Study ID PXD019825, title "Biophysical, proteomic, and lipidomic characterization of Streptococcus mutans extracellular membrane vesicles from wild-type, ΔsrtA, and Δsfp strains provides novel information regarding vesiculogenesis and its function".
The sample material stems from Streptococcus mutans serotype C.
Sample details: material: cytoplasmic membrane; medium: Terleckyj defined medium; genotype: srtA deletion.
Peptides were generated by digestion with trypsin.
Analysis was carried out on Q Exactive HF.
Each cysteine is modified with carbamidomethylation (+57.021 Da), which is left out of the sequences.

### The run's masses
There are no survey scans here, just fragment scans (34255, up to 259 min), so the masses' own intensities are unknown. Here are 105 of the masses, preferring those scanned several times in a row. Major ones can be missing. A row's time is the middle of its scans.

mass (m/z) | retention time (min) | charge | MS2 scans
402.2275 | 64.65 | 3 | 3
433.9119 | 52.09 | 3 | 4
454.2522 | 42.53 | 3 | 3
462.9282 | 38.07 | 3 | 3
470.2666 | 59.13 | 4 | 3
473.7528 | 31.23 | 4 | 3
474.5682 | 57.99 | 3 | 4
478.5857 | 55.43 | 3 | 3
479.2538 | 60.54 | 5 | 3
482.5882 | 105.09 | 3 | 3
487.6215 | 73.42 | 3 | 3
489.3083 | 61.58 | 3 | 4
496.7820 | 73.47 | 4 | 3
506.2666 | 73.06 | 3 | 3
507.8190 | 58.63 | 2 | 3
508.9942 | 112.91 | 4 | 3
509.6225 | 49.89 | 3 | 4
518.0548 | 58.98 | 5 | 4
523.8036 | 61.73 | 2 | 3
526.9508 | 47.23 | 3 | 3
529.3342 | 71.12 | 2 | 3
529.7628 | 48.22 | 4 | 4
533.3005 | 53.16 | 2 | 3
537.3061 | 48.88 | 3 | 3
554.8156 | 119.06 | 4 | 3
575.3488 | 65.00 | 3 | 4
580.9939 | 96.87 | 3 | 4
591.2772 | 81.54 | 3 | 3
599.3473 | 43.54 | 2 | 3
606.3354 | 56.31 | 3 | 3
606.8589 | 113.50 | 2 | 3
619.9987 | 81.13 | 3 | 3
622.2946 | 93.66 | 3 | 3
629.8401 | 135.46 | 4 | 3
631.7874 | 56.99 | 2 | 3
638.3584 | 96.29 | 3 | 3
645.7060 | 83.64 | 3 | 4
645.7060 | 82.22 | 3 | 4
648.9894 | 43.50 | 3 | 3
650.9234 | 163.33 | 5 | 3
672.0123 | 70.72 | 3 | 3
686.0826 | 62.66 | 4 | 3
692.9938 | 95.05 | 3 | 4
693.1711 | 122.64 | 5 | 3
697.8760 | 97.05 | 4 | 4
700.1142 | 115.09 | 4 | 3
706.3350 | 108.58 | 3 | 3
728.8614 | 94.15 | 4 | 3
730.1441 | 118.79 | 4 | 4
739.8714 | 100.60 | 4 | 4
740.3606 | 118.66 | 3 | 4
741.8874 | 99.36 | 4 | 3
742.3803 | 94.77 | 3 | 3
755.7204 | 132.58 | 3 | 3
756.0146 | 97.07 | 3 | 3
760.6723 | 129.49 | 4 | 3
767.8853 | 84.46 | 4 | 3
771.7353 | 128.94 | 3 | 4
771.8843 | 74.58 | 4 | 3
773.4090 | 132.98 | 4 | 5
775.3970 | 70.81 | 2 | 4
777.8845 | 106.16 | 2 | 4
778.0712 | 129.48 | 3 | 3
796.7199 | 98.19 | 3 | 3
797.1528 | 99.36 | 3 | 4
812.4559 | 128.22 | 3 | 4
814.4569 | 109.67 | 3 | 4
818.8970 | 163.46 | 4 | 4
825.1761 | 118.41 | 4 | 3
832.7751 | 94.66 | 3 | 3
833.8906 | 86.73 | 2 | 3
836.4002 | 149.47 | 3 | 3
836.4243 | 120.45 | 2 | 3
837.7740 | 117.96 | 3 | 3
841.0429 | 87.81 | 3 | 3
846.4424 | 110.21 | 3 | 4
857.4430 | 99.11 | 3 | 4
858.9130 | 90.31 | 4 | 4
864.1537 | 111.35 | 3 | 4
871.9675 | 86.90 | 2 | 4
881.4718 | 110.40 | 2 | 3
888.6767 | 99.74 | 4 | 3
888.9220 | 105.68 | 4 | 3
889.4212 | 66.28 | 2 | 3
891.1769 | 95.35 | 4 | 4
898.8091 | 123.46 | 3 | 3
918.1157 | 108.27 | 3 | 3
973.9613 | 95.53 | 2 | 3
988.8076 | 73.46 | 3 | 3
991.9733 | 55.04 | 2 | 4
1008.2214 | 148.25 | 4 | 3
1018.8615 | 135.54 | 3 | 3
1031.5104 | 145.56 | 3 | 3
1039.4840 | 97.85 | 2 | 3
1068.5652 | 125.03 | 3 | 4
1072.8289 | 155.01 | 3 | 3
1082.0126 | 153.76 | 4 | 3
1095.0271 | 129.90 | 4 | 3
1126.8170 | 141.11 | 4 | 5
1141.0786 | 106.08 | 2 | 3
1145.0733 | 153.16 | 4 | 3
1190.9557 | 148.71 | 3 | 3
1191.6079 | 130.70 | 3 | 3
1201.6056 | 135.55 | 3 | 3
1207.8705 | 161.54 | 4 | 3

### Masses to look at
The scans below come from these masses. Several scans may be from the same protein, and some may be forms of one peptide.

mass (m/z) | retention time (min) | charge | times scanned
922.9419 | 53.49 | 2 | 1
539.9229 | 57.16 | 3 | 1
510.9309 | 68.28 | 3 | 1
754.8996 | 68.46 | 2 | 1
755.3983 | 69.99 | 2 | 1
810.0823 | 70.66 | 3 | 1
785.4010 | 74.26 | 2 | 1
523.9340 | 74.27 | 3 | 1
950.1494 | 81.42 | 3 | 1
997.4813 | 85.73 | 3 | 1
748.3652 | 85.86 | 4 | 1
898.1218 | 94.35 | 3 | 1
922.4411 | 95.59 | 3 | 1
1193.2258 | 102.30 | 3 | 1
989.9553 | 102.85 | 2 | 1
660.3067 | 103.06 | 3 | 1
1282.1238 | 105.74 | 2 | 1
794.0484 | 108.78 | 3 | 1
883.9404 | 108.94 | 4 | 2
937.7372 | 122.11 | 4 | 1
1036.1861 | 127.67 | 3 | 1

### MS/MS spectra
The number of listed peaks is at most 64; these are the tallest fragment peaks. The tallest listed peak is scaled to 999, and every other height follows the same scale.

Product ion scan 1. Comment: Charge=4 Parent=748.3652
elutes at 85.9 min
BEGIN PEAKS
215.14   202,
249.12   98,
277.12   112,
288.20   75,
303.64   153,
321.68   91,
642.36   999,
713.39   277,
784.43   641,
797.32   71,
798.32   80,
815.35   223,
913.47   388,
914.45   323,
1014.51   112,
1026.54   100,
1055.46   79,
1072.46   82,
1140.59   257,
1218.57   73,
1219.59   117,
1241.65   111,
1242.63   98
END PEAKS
Rank 1: ITDANGNEVTGVSVDNYTNLEAAPQEIR, high
Ions assigned: y5 = 642.36; y7 = 784.43; y8 = 913.47; y6 = 713.39; y10 = 1140.59; b8 = 815.35; b2 = 215.14; y11 = 1241.65; y9 = 1026.54; y5²⁺ = 321.68; b8-NH3 = 798.32; b11-NH3 = 1055.46; y2 = 288.20

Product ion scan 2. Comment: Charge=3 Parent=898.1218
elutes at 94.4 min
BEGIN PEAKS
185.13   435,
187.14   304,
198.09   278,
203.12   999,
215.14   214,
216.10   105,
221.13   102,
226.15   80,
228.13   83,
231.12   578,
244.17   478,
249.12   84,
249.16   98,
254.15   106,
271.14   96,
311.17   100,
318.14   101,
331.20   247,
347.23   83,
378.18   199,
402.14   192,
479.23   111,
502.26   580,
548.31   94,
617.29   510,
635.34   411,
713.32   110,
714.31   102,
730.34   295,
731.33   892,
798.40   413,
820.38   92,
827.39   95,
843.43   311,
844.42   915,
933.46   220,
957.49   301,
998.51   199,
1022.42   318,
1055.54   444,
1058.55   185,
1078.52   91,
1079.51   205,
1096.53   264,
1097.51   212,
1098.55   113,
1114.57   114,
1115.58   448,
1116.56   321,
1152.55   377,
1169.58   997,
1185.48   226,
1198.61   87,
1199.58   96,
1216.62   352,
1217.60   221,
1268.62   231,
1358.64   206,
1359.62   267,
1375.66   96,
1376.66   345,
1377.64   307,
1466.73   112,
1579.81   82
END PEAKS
Rank 1: IAVGTFENTYINTVNGVTYSSNTVK, high
Ions assigned: y11 = 1169.58; y10 = 1055.54; b2 = 185.13; y7 = 798.40; y6 = 635.34; y11-NH3 = 1152.55; b10 = 1096.53; y12 = 1268.62; b9 = 933.46; b10-NH3 = 1079.51; y9 = 998.51; y14-NH3 = 1466.73; int VNG = 271.14; y5 = 548.31; b10-H2O = 1078.52; y3 = 347.23; int AVG = 228.13; y15-NH3 = 1579.81

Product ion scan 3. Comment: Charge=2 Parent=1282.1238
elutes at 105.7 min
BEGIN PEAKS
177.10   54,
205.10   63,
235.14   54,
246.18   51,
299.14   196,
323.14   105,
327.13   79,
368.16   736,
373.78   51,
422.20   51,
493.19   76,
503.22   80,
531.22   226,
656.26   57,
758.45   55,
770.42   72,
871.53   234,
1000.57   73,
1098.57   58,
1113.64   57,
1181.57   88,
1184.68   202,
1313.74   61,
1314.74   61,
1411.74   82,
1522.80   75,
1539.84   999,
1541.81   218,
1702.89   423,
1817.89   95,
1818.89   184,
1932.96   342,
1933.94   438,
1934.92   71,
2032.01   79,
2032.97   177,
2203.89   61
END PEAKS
Rank 1: GFYYVDDYPEEALELRQDLVK isolated at M+1, very high
Ions assigned: y13 = 1539.84; b3 = 368.16; y14 = 1702.89; y16 = 1932.96; y7 = 871.53; b4 = 531.22; y10 = 1184.68; int YY-CO = 299.14; y15 M+1 = 1818.89; y15 = 1817.89; int YY = 327.13; y17 = 2032.01; int YVDD = 493.19; y13-NH3 = 1522.80; y8 = 1000.57; y13²⁺ = 770.42; b2 = 205.10; y11 M+1 = 1314.74; y11 = 1313.74; y9 = 1113.64; y6 = 758.45; a2 = 177.10; y2 = 246.18

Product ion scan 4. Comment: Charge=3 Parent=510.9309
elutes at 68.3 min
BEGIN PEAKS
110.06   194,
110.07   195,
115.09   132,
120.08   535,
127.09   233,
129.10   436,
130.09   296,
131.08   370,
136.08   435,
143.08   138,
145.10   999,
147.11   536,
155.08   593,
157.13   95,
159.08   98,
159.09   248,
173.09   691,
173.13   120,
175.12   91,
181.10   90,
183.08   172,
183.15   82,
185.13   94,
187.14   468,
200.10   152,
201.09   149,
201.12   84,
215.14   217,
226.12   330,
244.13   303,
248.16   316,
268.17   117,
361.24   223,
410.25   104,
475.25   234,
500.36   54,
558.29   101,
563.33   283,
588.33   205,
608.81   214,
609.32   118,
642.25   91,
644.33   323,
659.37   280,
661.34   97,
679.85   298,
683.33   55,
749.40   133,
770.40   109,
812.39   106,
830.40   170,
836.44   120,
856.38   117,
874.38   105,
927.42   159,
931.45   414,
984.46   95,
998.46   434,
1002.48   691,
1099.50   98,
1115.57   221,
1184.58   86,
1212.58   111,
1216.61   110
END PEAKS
Rank 1: ATAATLATFNADLTK + a sodium ion in place of a proton (+21.982 Da) (site open), high
Ions assigned: a2 = 145.10; b2 = 173.09; y9 = 1002.48; b2-H2O = 155.08; y1 = 147.11; immonium F = 120.08; int TL-CO = 187.14; y1-H2O = 129.10; y8 = 931.45; b3-H2O = 226.12; y12²⁺ = 644.33; y2 = 248.16; b3 = 244.13; y13²⁺ = 679.85; y1-NH3 = 130.09; y3 = 361.24; y10 = 1115.57; int TL = 215.14; y11²⁺ = 608.81; y7 = 830.40; int AA = 143.08; int AA-CO = 115.09; y11 = 1216.61; y7-H2O = 812.39; y10²⁺ = 558.29; int LA-CO = 157.13; y9-H2O = 984.46; int LA = 185.13; y6 = 683.33

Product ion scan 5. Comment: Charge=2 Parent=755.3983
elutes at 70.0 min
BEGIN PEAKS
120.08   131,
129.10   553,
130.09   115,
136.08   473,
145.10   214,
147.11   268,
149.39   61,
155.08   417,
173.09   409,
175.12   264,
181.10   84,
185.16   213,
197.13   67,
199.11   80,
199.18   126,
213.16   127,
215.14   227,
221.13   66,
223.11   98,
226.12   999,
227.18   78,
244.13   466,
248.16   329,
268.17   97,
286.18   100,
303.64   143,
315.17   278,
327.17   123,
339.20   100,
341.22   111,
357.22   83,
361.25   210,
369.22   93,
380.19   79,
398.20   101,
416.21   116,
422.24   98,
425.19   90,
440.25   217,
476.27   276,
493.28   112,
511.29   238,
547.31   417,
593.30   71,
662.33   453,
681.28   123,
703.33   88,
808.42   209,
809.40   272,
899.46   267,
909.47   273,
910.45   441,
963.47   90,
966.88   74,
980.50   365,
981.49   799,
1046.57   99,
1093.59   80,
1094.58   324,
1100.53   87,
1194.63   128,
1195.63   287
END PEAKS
Compared with scan 4, the neutral mass is about 20.99 Da lighter. Shared peaks include scan 4's b2, b3, y1, y2 and y3. Shifted by that mass: that scan's y6 to 662.33, y7 to 809.40, y8 to 910.45, y9 to 981.49, y10 to 1094.58.
Rank 1: ATAATLATFN[Deamidated]ADLTK, very high
Ions assigned: b3-H2O = 226.12; y9 = 981.49; y1-H2O = 129.10; b3 = 244.13; y6 = 662.33; y8 = 910.45; b2-H2O = 155.08; y5 = 547.31; b2 = 173.09; y2 = 248.16; y10 = 1094.58; y11 = 1195.63; b4 = 315.17; y4 = 476.27; y7 = 809.40; y1 = 147.11; b6-H2O = 511.29; int TL = 215.14; a2 = 145.10; y3 = 361.25; immonium F = 120.08; b5 = 416.21; y1-NH3 = 130.09; b5-H2O = 398.20; int ATL = 286.18; int ATL-H2O = 268.17; b10 = 963.47; int TL-H2O = 197.13

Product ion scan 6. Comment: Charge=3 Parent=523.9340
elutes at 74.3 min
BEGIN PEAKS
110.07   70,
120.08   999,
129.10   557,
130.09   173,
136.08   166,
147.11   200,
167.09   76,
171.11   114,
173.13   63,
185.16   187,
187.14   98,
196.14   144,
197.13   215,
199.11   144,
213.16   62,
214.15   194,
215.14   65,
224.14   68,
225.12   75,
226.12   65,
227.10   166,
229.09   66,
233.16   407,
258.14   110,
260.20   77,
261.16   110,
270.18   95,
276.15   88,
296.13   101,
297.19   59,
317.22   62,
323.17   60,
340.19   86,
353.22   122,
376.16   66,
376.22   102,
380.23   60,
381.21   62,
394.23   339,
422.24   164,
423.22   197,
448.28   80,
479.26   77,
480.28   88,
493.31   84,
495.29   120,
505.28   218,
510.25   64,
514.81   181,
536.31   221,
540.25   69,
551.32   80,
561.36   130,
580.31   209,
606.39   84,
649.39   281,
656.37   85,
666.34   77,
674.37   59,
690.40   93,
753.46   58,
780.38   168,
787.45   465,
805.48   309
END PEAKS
Rank 1: NNFTLTVNDAYGIK, very high
Ions assigned: immonium F = 120.08; y1-H2O = 129.10; y1 = 147.11; y1-NH3 = 130.09; y7 = 780.38; immonium Y = 136.08; y4 = 480.28; y5 = 551.32; y2 = 260.20; y6 = 666.34; b2 = 229.09; b3 = 376.16; y3 = 317.22
Another precursor seems to contribute: QLGVILFEK, 2+, precursor 523.82. Ions: y2 = 276.15; y3 = 423.22; y4 = 536.31; y5 = 649.39; y7 = 805.48

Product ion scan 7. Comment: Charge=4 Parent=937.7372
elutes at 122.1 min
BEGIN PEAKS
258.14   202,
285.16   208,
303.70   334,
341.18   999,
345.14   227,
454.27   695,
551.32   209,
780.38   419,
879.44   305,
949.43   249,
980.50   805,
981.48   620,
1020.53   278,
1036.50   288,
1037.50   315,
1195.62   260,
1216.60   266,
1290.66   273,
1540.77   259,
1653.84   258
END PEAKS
Rank 1: SVATIYPTVVGQVLNDGATYKNNFTLTVNDAYGIK isolated at M+1, low
Ions assigned: b4-H2O = 341.18; y9 = 980.50; b5-H2O = 454.27; y7 = 780.38; y22²⁺ = 1216.60; int DGAT = 345.14; y5 = 551.32; int VGQ = 285.16; b3 = 258.14

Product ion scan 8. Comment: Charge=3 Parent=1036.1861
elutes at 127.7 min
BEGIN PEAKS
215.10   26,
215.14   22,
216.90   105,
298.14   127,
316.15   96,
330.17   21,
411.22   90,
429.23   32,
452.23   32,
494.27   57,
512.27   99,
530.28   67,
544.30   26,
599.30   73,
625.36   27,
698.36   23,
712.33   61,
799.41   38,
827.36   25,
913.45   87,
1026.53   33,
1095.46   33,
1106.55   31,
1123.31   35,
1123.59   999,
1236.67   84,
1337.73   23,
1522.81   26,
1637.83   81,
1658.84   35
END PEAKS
Rank 1: DVTLTLDPADTNNVDGQTIPLNTVFNYR, very high
Ions assigned: y9 = 1123.59; b3-H2O = 298.14; b5-H2O = 512.27; b3 = 316.15; b4-H2O = 411.22; y7 = 913.45; y10 = 1236.67; y14 = 1637.83; y4 = 599.30; b5 = 530.28; y6 = 799.41; y8 = 1026.53; b4 = 429.23; y3 = 452.23; y9-NH3 = 1106.55; b6-H2O = 625.36; y13 = 1522.81; b2 = 215.10; y5 = 698.36; y11 = 1337.73; int TL = 215.14; int TLD = 330.17

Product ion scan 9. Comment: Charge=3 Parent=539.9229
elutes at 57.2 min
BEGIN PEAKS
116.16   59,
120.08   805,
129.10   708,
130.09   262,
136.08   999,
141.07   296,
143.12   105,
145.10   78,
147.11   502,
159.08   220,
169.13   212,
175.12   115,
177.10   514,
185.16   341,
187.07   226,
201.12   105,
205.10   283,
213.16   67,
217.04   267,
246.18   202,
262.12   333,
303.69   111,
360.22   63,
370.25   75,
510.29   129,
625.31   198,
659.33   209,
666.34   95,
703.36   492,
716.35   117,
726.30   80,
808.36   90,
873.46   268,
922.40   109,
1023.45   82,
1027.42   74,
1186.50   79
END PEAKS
Rank 1: ADNPREFYDTYVK, very high
Ions assigned: immonium Y = 136.08; immonium F = 120.08; y1-H2O = 129.10; y1 = 147.11; y1-NH3 = 130.09; b2 = 187.07; a2 = 159.08; y10²⁺ = 659.33; y2 = 246.18; y5 = 625.31; y4 = 510.29; y11²⁺ = 716.35

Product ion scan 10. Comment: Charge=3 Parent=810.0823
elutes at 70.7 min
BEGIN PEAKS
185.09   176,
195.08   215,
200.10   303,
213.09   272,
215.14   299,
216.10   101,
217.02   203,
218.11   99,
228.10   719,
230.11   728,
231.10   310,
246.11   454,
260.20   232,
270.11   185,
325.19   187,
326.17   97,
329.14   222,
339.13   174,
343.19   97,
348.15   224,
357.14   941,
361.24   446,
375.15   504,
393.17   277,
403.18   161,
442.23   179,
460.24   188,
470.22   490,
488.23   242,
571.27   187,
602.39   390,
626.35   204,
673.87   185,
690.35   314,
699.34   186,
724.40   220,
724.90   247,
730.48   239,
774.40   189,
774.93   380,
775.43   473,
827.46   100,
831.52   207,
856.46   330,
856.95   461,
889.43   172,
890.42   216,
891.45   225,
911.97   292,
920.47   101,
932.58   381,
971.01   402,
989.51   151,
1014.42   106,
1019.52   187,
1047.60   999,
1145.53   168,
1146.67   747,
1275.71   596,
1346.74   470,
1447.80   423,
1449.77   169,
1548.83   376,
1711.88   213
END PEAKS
Rank 1: SGTELTQYTTAEVDTTKGAITIK, high
Ions assigned: y10 = 1047.60; b4-H2O = 357.14; y11 = 1146.67; int TQ = 230.11; b3-H2O = 228.10; y12 = 1275.71; b4 = 375.15; b5-H2O = 470.22; y15²⁺ M+1 = 775.43; y13 = 1346.74; b3 = 246.11; y3 = 361.24; y14 = 1447.80; y18²⁺ = 971.01; y6 = 602.39; y9 = 932.58; y15²⁺ = 774.93; y15 = 1548.83; y16²⁺ = 856.46; int TE = 231.10; int LT = 215.14; y17-NH3²⁺ = 911.97; int TQY = 393.17; int TE-H2O = 213.09; y14²⁺ M+1 = 724.90; b5 = 488.23; y7 = 730.48; y2 = 260.20; y14²⁺ = 724.40; y16 = 1711.88; y8 = 831.52; a5 = 460.24; b6-H2O = 571.27; int LTQ-H2O = 325.19; b7-H2O = 699.34; y13²⁺ = 673.87; int TTAE = 403.18; y17²⁺ = 920.47; a3 = 218.11; int LTQ = 343.19

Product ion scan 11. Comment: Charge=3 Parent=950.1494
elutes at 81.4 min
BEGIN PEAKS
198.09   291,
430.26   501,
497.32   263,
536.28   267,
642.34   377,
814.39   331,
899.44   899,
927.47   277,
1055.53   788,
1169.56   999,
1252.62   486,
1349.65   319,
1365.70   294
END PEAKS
Against scan 2, the neutral mass is about 156.08 Da heavier. Shared peaks include scan 2's y10 and y11. Moved by the same mass: scan 2's b10 to 1252.62 (b11 here).
Rank 1: RIAVGTFENTYINTVNGVTYSSNTVK, low
Ions assigned: y11 = 1169.56; y8 = 899.44; y10 = 1055.53; b11 = 1252.62; b12 = 1365.70; b10-H2O²⁺ = 536.28; b5 = 497.32

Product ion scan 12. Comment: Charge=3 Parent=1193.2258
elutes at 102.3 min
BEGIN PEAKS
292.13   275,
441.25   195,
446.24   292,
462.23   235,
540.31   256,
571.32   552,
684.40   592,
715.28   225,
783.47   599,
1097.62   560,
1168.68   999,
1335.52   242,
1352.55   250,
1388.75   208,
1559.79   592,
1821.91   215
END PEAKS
Rank 1: QMGQTGGSYENQAYQIDFGNGYASNIVINNVPK, high
Ions assigned: y7 = 783.47; y6 = 684.40; y15 = 1559.79; y10 = 1097.62; y5 = 571.32; y10-H2O²⁺ = 540.31; b13 = 1352.55; b13-NH3 = 1335.52; y17 = 1821.91; y13 = 1388.75

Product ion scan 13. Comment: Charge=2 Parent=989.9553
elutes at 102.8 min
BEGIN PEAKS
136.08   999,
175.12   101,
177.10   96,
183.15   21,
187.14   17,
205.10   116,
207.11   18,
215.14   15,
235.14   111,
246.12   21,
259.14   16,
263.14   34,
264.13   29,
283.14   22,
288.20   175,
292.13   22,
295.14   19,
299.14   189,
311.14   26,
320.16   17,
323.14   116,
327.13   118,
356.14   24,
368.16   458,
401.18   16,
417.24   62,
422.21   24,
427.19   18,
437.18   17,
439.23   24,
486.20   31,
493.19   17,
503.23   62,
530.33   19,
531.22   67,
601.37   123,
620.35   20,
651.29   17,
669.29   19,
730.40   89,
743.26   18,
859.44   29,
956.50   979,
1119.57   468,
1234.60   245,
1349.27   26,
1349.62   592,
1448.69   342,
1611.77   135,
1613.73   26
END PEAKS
Rank 1: GFYYVDDYPEEALELR, very high
Ions assigned: immonium Y = 136.08; y8 = 956.50; y11 = 1349.62; y9 = 1119.57; b3 = 368.16; y12 = 1448.69; y10 = 1234.60; int YY-CO = 299.14; y2 = 288.20; y13 = 1611.77; y5 = 601.37; int YY = 327.13; b2 = 205.10; int YV-CO = 235.14; y1 = 175.12; a2 = 177.10; y6 = 730.40; b4 = 531.22; a4 = 503.23; y3 = 417.24; int YV = 263.14; y7 = 859.44; int FY = 311.14; int PEE = 356.14; int FY-CO = 283.14; y4 = 530.33; int YVDD = 493.19

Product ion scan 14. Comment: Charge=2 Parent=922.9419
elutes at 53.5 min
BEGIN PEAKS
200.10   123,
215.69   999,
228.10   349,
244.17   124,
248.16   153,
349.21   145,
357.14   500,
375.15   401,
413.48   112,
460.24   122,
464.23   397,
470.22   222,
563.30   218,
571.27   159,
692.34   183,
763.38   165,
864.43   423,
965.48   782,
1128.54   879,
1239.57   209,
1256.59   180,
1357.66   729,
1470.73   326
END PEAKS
Compared with scan 10, this peptide measures about 583.36 Da lighter. The peaks in common include that scan's b4. Shifted by that mass: that scan's y10 to 464.23 (y4 here), y12 to 692.34 (y6 here), y13 to 763.38 (y7 here), y14 to 864.43 (y8 here), y15 to 965.48 (y9 here).
Rank 1: SGTELTQYTTAEVDTTK, very high
Ions assigned: y10 = 1128.54; y9 = 965.48; y12 = 1357.66; b4-H2O = 357.14; y8 = 864.43; b4 = 375.15; y4 = 464.23; b3-H2O = 228.10; y13 = 1470.73; b5-H2O = 470.22; y5 = 563.30; y11-NH3 = 1239.57; y6 = 692.34; y11 = 1256.59; y7 = 763.38; b6-H2O = 571.27; y2 = 248.16; y3 = 349.21

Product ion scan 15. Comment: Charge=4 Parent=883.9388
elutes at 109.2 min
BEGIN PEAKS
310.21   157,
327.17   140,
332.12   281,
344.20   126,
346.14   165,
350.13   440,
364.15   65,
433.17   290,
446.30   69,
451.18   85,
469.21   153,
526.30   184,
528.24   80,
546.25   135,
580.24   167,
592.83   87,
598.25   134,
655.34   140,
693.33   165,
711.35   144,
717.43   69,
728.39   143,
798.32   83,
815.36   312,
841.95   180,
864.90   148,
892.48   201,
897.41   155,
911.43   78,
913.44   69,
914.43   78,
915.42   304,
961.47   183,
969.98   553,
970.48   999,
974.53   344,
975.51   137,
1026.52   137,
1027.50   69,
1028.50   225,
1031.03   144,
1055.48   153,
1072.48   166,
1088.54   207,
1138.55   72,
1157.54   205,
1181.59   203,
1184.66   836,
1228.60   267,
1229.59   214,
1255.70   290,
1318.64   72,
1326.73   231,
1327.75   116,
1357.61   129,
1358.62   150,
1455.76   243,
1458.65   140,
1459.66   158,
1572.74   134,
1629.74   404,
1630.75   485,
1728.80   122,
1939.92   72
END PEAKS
Compared with scan 1, the neutral mass is about 542.29 Da heavier. Shared peaks include that scan's b8. Shifted by that mass, divided by the ion's charge: scan 1's y5 to 1184.66 (y10 here), y5²⁺ to 592.83 (y10²⁺ here), y6 to 1255.70 (y11 here), y7 to 1326.73 (y12 here), y8 to 1455.76 (y13 here).
Rank 1: ITDANGNEVTGVSVDNYTNLEAAPQEIRDVLSK, high
Ions assigned: y10 = 1184.66; b8 = 815.36; y11 = 1255.70; y13 = 1455.76; y12 = 1326.73; y19²⁺ = 1088.54; y21²⁺ = 1181.59; y16²⁺ = 892.48; y15²⁺ = 841.95; b11 = 1072.48; b9-NH3 = 897.41; b11-NH3 = 1055.48; y18²⁺ = 1031.03; y13²⁺ = 728.39; y10²⁺ = 592.83; b8-NH3 = 798.32; b9 = 914.43; y6 = 717.43; y4 = 446.30

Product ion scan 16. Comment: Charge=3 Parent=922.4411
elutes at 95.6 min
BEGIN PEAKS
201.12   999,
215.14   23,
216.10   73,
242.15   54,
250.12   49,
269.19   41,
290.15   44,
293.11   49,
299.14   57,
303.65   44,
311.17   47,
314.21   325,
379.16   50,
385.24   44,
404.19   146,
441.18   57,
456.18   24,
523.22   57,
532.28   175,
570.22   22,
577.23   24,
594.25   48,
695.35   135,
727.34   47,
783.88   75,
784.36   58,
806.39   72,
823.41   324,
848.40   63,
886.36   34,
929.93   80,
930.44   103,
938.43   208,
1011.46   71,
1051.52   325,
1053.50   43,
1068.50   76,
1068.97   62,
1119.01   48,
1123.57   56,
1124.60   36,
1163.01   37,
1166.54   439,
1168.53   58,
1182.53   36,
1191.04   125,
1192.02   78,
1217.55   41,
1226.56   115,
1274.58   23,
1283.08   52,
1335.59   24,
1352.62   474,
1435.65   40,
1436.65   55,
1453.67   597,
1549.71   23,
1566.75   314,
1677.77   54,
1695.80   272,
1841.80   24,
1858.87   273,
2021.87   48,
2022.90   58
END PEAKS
Rank 1: TVLAGSTNYYELTWDLDQYKNDR, very high
Ions assigned: b2 = 201.12; y11 = 1453.67; y10 = 1352.62; y9 = 1166.54; y8 = 1051.52; b3 = 314.21; y6 = 823.41; y12 = 1566.75; y14 = 1858.87; y13 = 1695.80; y7 = 938.43; y4 = 532.28; y3 = 404.19; y5 = 695.35; y19²⁺ = 1191.04; y20²⁺ = 1226.56; y14²⁺ M+1 = 930.44; y14²⁺ = 929.93; y12²⁺ = 783.88; int TN = 216.10; y6-NH3 = 806.39; y15²⁺ = 1011.46; y13²⁺ = 848.40; int NYY = 441.18; y11-NH3 = 1436.65; int LAG = 242.15; int TNY = 379.16; int YE = 293.11; y17²⁺ = 1119.01; y11²⁺ = 727.34; y2 = 290.15; b4 = 385.24; y20-H2O²⁺ = 1217.55; y11-H2O = 1435.65; b11-NH3 = 1182.53; int YYE = 456.18; y10-NH3 = 1335.59; y21-NH3²⁺ = 1274.58; y12-NH3 = 1549.71; int LT = 215.14; int NYYE = 570.22

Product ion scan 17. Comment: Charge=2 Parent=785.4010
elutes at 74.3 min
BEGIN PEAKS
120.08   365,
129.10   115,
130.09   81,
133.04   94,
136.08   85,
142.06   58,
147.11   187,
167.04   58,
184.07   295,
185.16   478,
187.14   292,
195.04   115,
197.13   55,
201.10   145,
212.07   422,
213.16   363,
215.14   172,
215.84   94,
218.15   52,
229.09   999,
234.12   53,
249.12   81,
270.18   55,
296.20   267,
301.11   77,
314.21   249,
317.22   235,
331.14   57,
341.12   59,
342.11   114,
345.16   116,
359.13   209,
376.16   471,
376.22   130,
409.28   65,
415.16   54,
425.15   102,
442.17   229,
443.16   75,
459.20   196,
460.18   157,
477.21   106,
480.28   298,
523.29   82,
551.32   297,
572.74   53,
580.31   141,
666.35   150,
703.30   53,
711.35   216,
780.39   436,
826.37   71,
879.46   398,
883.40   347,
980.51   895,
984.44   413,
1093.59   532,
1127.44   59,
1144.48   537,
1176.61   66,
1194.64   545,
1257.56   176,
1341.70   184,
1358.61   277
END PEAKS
The same neutral mass as scan 6, in a different charge state and at about the same time. Recurring here: scan 6's b2, b3, y1, y3, y4, y5, y6 and y7.
Rank 1: NNFTLTVNDAYGIK, very high
Ions assigned: b2 = 229.09; y9 = 980.51; y11 = 1194.64; y10 = 1093.59; b3 = 376.16; y7 = 780.39; b2-NH3 = 212.07; y8 = 879.46; immonium F = 120.08; y4 = 480.28; y5 = 551.32; int TL-CO = 187.14; y3 = 317.22; b3-NH3 = 359.13; b4-H2O = 459.20; y1 = 147.11; y12 = 1341.70; int TL = 215.14; b4-NH3 = 460.18; y6 = 666.35; a2 = 201.10; y1-H2O = 129.10; b4 = 477.21; immonium Y = 136.08; y1-NH3 = 130.09; int FT = 249.12; int NDA = 301.11; int TL-H2O = 197.13
Another precursor seems to contribute: VITLCTGDMGFSAAK, 2+, precursor 785.88. Ions: b2 = 213.16; y2 = 218.15; b3 = 314.21; y4 = 376.22; y5 = 523.29; y6 = 580.31; y7 = 711.35; y8 = 826.37; y9 = 883.40; y10 = 984.44; y11 = 1144.48; y12 = 1257.56; y13 = 1358.61

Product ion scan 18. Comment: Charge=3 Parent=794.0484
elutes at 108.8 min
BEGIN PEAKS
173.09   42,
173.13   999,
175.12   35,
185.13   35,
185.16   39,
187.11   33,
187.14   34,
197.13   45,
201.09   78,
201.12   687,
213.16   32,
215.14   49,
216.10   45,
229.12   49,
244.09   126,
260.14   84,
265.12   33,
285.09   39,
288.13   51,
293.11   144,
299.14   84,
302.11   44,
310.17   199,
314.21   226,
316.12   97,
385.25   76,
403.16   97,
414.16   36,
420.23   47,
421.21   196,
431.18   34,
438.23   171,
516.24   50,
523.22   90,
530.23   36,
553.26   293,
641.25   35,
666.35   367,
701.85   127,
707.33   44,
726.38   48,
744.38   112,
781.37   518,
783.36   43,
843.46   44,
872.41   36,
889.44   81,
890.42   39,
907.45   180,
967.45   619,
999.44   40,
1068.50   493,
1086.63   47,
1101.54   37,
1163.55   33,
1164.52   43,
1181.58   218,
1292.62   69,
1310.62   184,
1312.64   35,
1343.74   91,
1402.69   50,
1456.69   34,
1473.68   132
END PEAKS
Against scan 16, this peptide measures about 385.18 Da lighter. Shared peaks include scan 16's b2, b3 and b4. Shifted by that mass: that scan's y5 to 310.17 (y2 here), y6 to 438.23 (y3 here), y7 to 553.26 (y4 here), y8 to 666.35 (y5 here), y9 to 781.37 (y6 here).
Rank 1: TVLAGSTNYYELTWDLDQYK, very high
Ions assigned: a2 = 173.13; b2 = 201.12; y7 = 967.45; y6 = 781.37; y8 = 1068.50; y5 = 666.35; y4 = 553.26; b3 = 314.21; y9 = 1181.58; y2 = 310.17; y3-NH3 = 421.21; y10 = 1310.62; b9 = 907.45; y3 = 438.23; int YE = 293.11; y11 = 1473.68; int DQ = 244.09; b8 = 744.38; int TWD = 403.16; int TW-CO = 260.14; b9-H2O = 889.44; b4 = 385.25; y10-H2O = 1292.62; int TW = 288.13; int LTWD = 516.24; int DL = 229.12; int LT = 215.14; b8-H2O = 726.38; int LT-H2O = 197.13; int TN = 216.10; int WD = 302.11; int VL-CO = 185.16; b9-NH3 = 890.42; int LA = 185.13; b12 = 1312.64; int LT-CO = 187.14; int YE-CO = 265.12; int VL = 213.16

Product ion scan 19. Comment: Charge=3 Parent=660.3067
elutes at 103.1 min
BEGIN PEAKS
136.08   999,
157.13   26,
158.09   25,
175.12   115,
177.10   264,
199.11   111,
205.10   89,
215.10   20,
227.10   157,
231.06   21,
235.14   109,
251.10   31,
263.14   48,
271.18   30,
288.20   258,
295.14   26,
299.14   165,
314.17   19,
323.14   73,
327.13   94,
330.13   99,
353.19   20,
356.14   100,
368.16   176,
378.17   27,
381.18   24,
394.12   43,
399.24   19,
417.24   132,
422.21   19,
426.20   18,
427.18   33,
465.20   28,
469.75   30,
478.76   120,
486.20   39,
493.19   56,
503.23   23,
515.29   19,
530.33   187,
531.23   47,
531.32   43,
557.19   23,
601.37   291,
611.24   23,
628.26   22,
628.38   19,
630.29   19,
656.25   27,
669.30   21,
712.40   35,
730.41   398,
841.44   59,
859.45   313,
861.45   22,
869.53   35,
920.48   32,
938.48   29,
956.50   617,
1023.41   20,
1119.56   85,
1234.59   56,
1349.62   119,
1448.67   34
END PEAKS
Same neutral mass as scan 13, at another charge and at about the same time. Shared peaks include that scan's y4, y5, y6, y7, y8, y9, y10 and y11.
Rank 1: GFYYVDDYPEEALELR, very high
Ions assigned: immonium Y = 136.08; y8 = 956.50; y6 = 730.41; y7 = 859.45; y5 = 601.37; a2 = 177.10; y2 = 288.20; y4 = 530.33; b3 = 368.16; int YY-CO = 299.14; int PE = 227.10; y3 = 417.24; y8²⁺ = 478.76; y11 = 1349.62; y1 = 175.12; int PE-CO = 199.11; int YV-CO = 235.14; int PEE = 356.14; int VDD = 330.13; int YY = 327.13; b2 = 205.10; y9 = 1119.56; y7-H2O = 841.44; y10 = 1234.59; int YVDD = 493.19; int YV = 263.14; b4 = 531.23; int DDY = 394.12; y6-H2O = 712.40; int PEEA = 427.18; y8-H2O²⁺ = 469.75; y2-NH3 = 271.18; int YVD = 378.17; y1-NH3 = 158.09; a4 = 503.23; int DD = 231.06; b8 = 1023.41; int VD = 215.10; int EAL = 314.17; b5 = 630.29; y3-H2O = 399.24; int YYV = 426.20

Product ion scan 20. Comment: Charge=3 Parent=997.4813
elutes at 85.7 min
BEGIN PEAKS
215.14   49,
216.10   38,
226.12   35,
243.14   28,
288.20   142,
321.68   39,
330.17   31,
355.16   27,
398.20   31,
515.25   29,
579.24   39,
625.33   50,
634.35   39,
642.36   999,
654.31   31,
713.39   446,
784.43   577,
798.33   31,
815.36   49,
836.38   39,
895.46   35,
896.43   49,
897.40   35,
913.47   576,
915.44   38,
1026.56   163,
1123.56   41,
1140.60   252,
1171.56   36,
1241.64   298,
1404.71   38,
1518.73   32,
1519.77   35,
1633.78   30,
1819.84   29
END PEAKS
Same neutral mass as scan 1, in a different charge state and at about the same time. Recurring here: that scan's y5, y5²⁺, y6, y7, y8, y9, y10 and y11.
Rank 1: ITDANGNEVTGVSVDNYTNLEAAPQEIR, very high
Ions assigned: y5 = 642.36; y7 = 784.43; y8 = 913.47; y6 = 713.39; y11 = 1241.64; y10 = 1140.60; y9 = 1026.56; y2 = 288.20; y5-NH3 = 625.33; b8 = 815.36; b2 = 215.14; y5²⁺ = 321.68; y12 = 1404.71; int TN = 216.10; b12 = 1171.56; int PQ = 226.12; y8-H2O = 895.46; b9-NH3 = 897.40; y13 = 1518.73; b8-NH3 = 798.33; b3 = 330.17; y14 = 1633.78; b5 = 515.25; int LE = 243.14; int PQE = 355.16

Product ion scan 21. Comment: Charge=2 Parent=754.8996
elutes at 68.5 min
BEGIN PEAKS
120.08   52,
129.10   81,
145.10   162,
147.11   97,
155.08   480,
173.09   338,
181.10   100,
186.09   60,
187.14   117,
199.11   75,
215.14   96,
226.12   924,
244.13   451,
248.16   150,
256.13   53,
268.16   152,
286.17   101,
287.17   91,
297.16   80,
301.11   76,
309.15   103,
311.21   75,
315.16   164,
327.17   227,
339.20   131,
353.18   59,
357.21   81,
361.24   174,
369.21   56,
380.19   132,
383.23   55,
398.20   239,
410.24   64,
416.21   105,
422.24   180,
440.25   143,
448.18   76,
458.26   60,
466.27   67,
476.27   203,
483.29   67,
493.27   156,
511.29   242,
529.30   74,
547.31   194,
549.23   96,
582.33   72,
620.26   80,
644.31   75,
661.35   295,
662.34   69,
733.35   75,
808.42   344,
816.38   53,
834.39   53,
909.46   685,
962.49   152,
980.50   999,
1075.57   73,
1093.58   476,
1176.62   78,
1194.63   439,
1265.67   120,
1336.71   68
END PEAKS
Relative to scan 5, this peptide measures about 1.00 Da lighter. The peaks in common include scan 5's b3, b4, b5, y1, y2, y3, y4 and y5. Moved by the same mass: that scan's b10 to 962.49, y6 to 661.35, y7 to 808.42, y8 to 909.46, y9 to 980.50.
Rank 1: ATAATLATFNADLTK, very high
Ions assigned: y9 = 980.50; b3-H2O = 226.12; y8 = 909.46; b2-H2O = 155.08; y10 = 1093.58; b3 = 244.13; y11 = 1194.63; y7 = 808.42; b2 = 173.09; y6 = 661.35; b6-H2O = 511.29; b5-H2O = 398.20; y4 = 476.27; y5 = 547.31; y3 = 361.24; b4 = 315.16; a2 = 145.10; b10 = 962.49; int ATL-H2O = 268.16; y2 = 248.16; y12 = 1265.67; int TL-CO = 187.14; b5 = 416.21; int ATL = 286.17; y1 = 147.11; int TL = 215.14; a4 = 287.17; int AATL = 357.21; y1-H2O = 129.10; b4-H2O = 297.16; y11-H2O = 1176.62; int NAD = 301.11; int FNAD = 448.18; b6 = 529.30; y10-H2O = 1075.57; b7-H2O = 582.33; y13 = 1336.71; int NA = 186.09; y4-H2O = 458.26; immonium F = 120.08

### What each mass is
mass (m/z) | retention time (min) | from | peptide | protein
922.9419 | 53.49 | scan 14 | SGTELTQYTTAEVDTTK | pac
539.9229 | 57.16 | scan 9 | ADNPREFYDTYVK | pac (or a close relative)
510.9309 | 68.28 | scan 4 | ATAATLATFNADLTK + a sodium ion in place of a proton (+21.982 Da) (site open) | pac (or a close relative)
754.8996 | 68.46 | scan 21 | ATAATLATFNADLTK | pac (or a close relative)
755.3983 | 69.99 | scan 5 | ATAATLATFN[Deamidated]ADLTK | pac (or a close relative)
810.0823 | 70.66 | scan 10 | SGTELTQYTTAEVDTTKGAITIK | pac
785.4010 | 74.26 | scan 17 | NNFTLTVNDAYGIK | pac (or a close relative)
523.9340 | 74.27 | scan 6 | NNFTLTVNDAYGIK | pac (or a close relative)
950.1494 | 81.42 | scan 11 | RIAVGTFENTYINTVNGVTYSSNTVK (uncertain) | pac (or a close relative), if the peptide is right
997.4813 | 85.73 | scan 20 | ITDANGNEVTGVSVDNYTNLEAAPQEIR | pac (or a close relative)
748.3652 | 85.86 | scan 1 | ITDANGNEVTGVSVDNYTNLEAAPQEIR | pac (or a close relative)
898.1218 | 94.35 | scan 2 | IAVGTFENTYINTVNGVTYSSNTVK | pac (or a close relative)
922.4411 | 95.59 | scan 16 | TVLAGSTNYYELTWDLDQYKNDR | pac (or a close relative)
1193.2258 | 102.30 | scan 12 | QMGQTGGSYENQAYQIDFGNGYASNIVINNVPK | pac
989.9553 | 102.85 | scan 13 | GFYYVDDYPEEALELR | pac (or a close relative)
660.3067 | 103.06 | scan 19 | GFYYVDDYPEEALELR | pac (or a close relative)
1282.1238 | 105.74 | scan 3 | GFYYVDDYPEEALELRQDLVK isolated at M+1 | pac (or a close relative)
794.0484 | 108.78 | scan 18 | TVLAGSTNYYELTWDLDQYK | pac (or a close relative)
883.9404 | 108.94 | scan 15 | ITDANGNEVTGVSVDNYTNLEAAPQEIRDVLSK | pac (or a close relative)
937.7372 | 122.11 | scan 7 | SVATIYPTVVGQVLNDGATYKNNFTLTVNDAYGIK isolated at M+1 (uncertain) | pac (or a close relative), if the peptide is right
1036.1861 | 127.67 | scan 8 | DVTLTLDPADTNNVDGQTIPLNTVFNYR | pac (or a close relative)

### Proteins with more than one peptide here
- Scans 1, 2, 3, 4, 5, 6, 8, 9, 10, 12, 13, 14, 15, 16, 17, 18, 19, 20 and 21: 14 peptides of Major cell-surface adhesin PAc (pac, P11657). These scans cover residues 1084-1098, 1120-1133, 1174-1196, 1205-1258, 1272-1284, 1300-1332, 1338-1365, 1417-1439 and 1465-1489 of its 1565 residues. 11 of the peptides could also come from a close relative. Scans 7 and 11 may belong here too.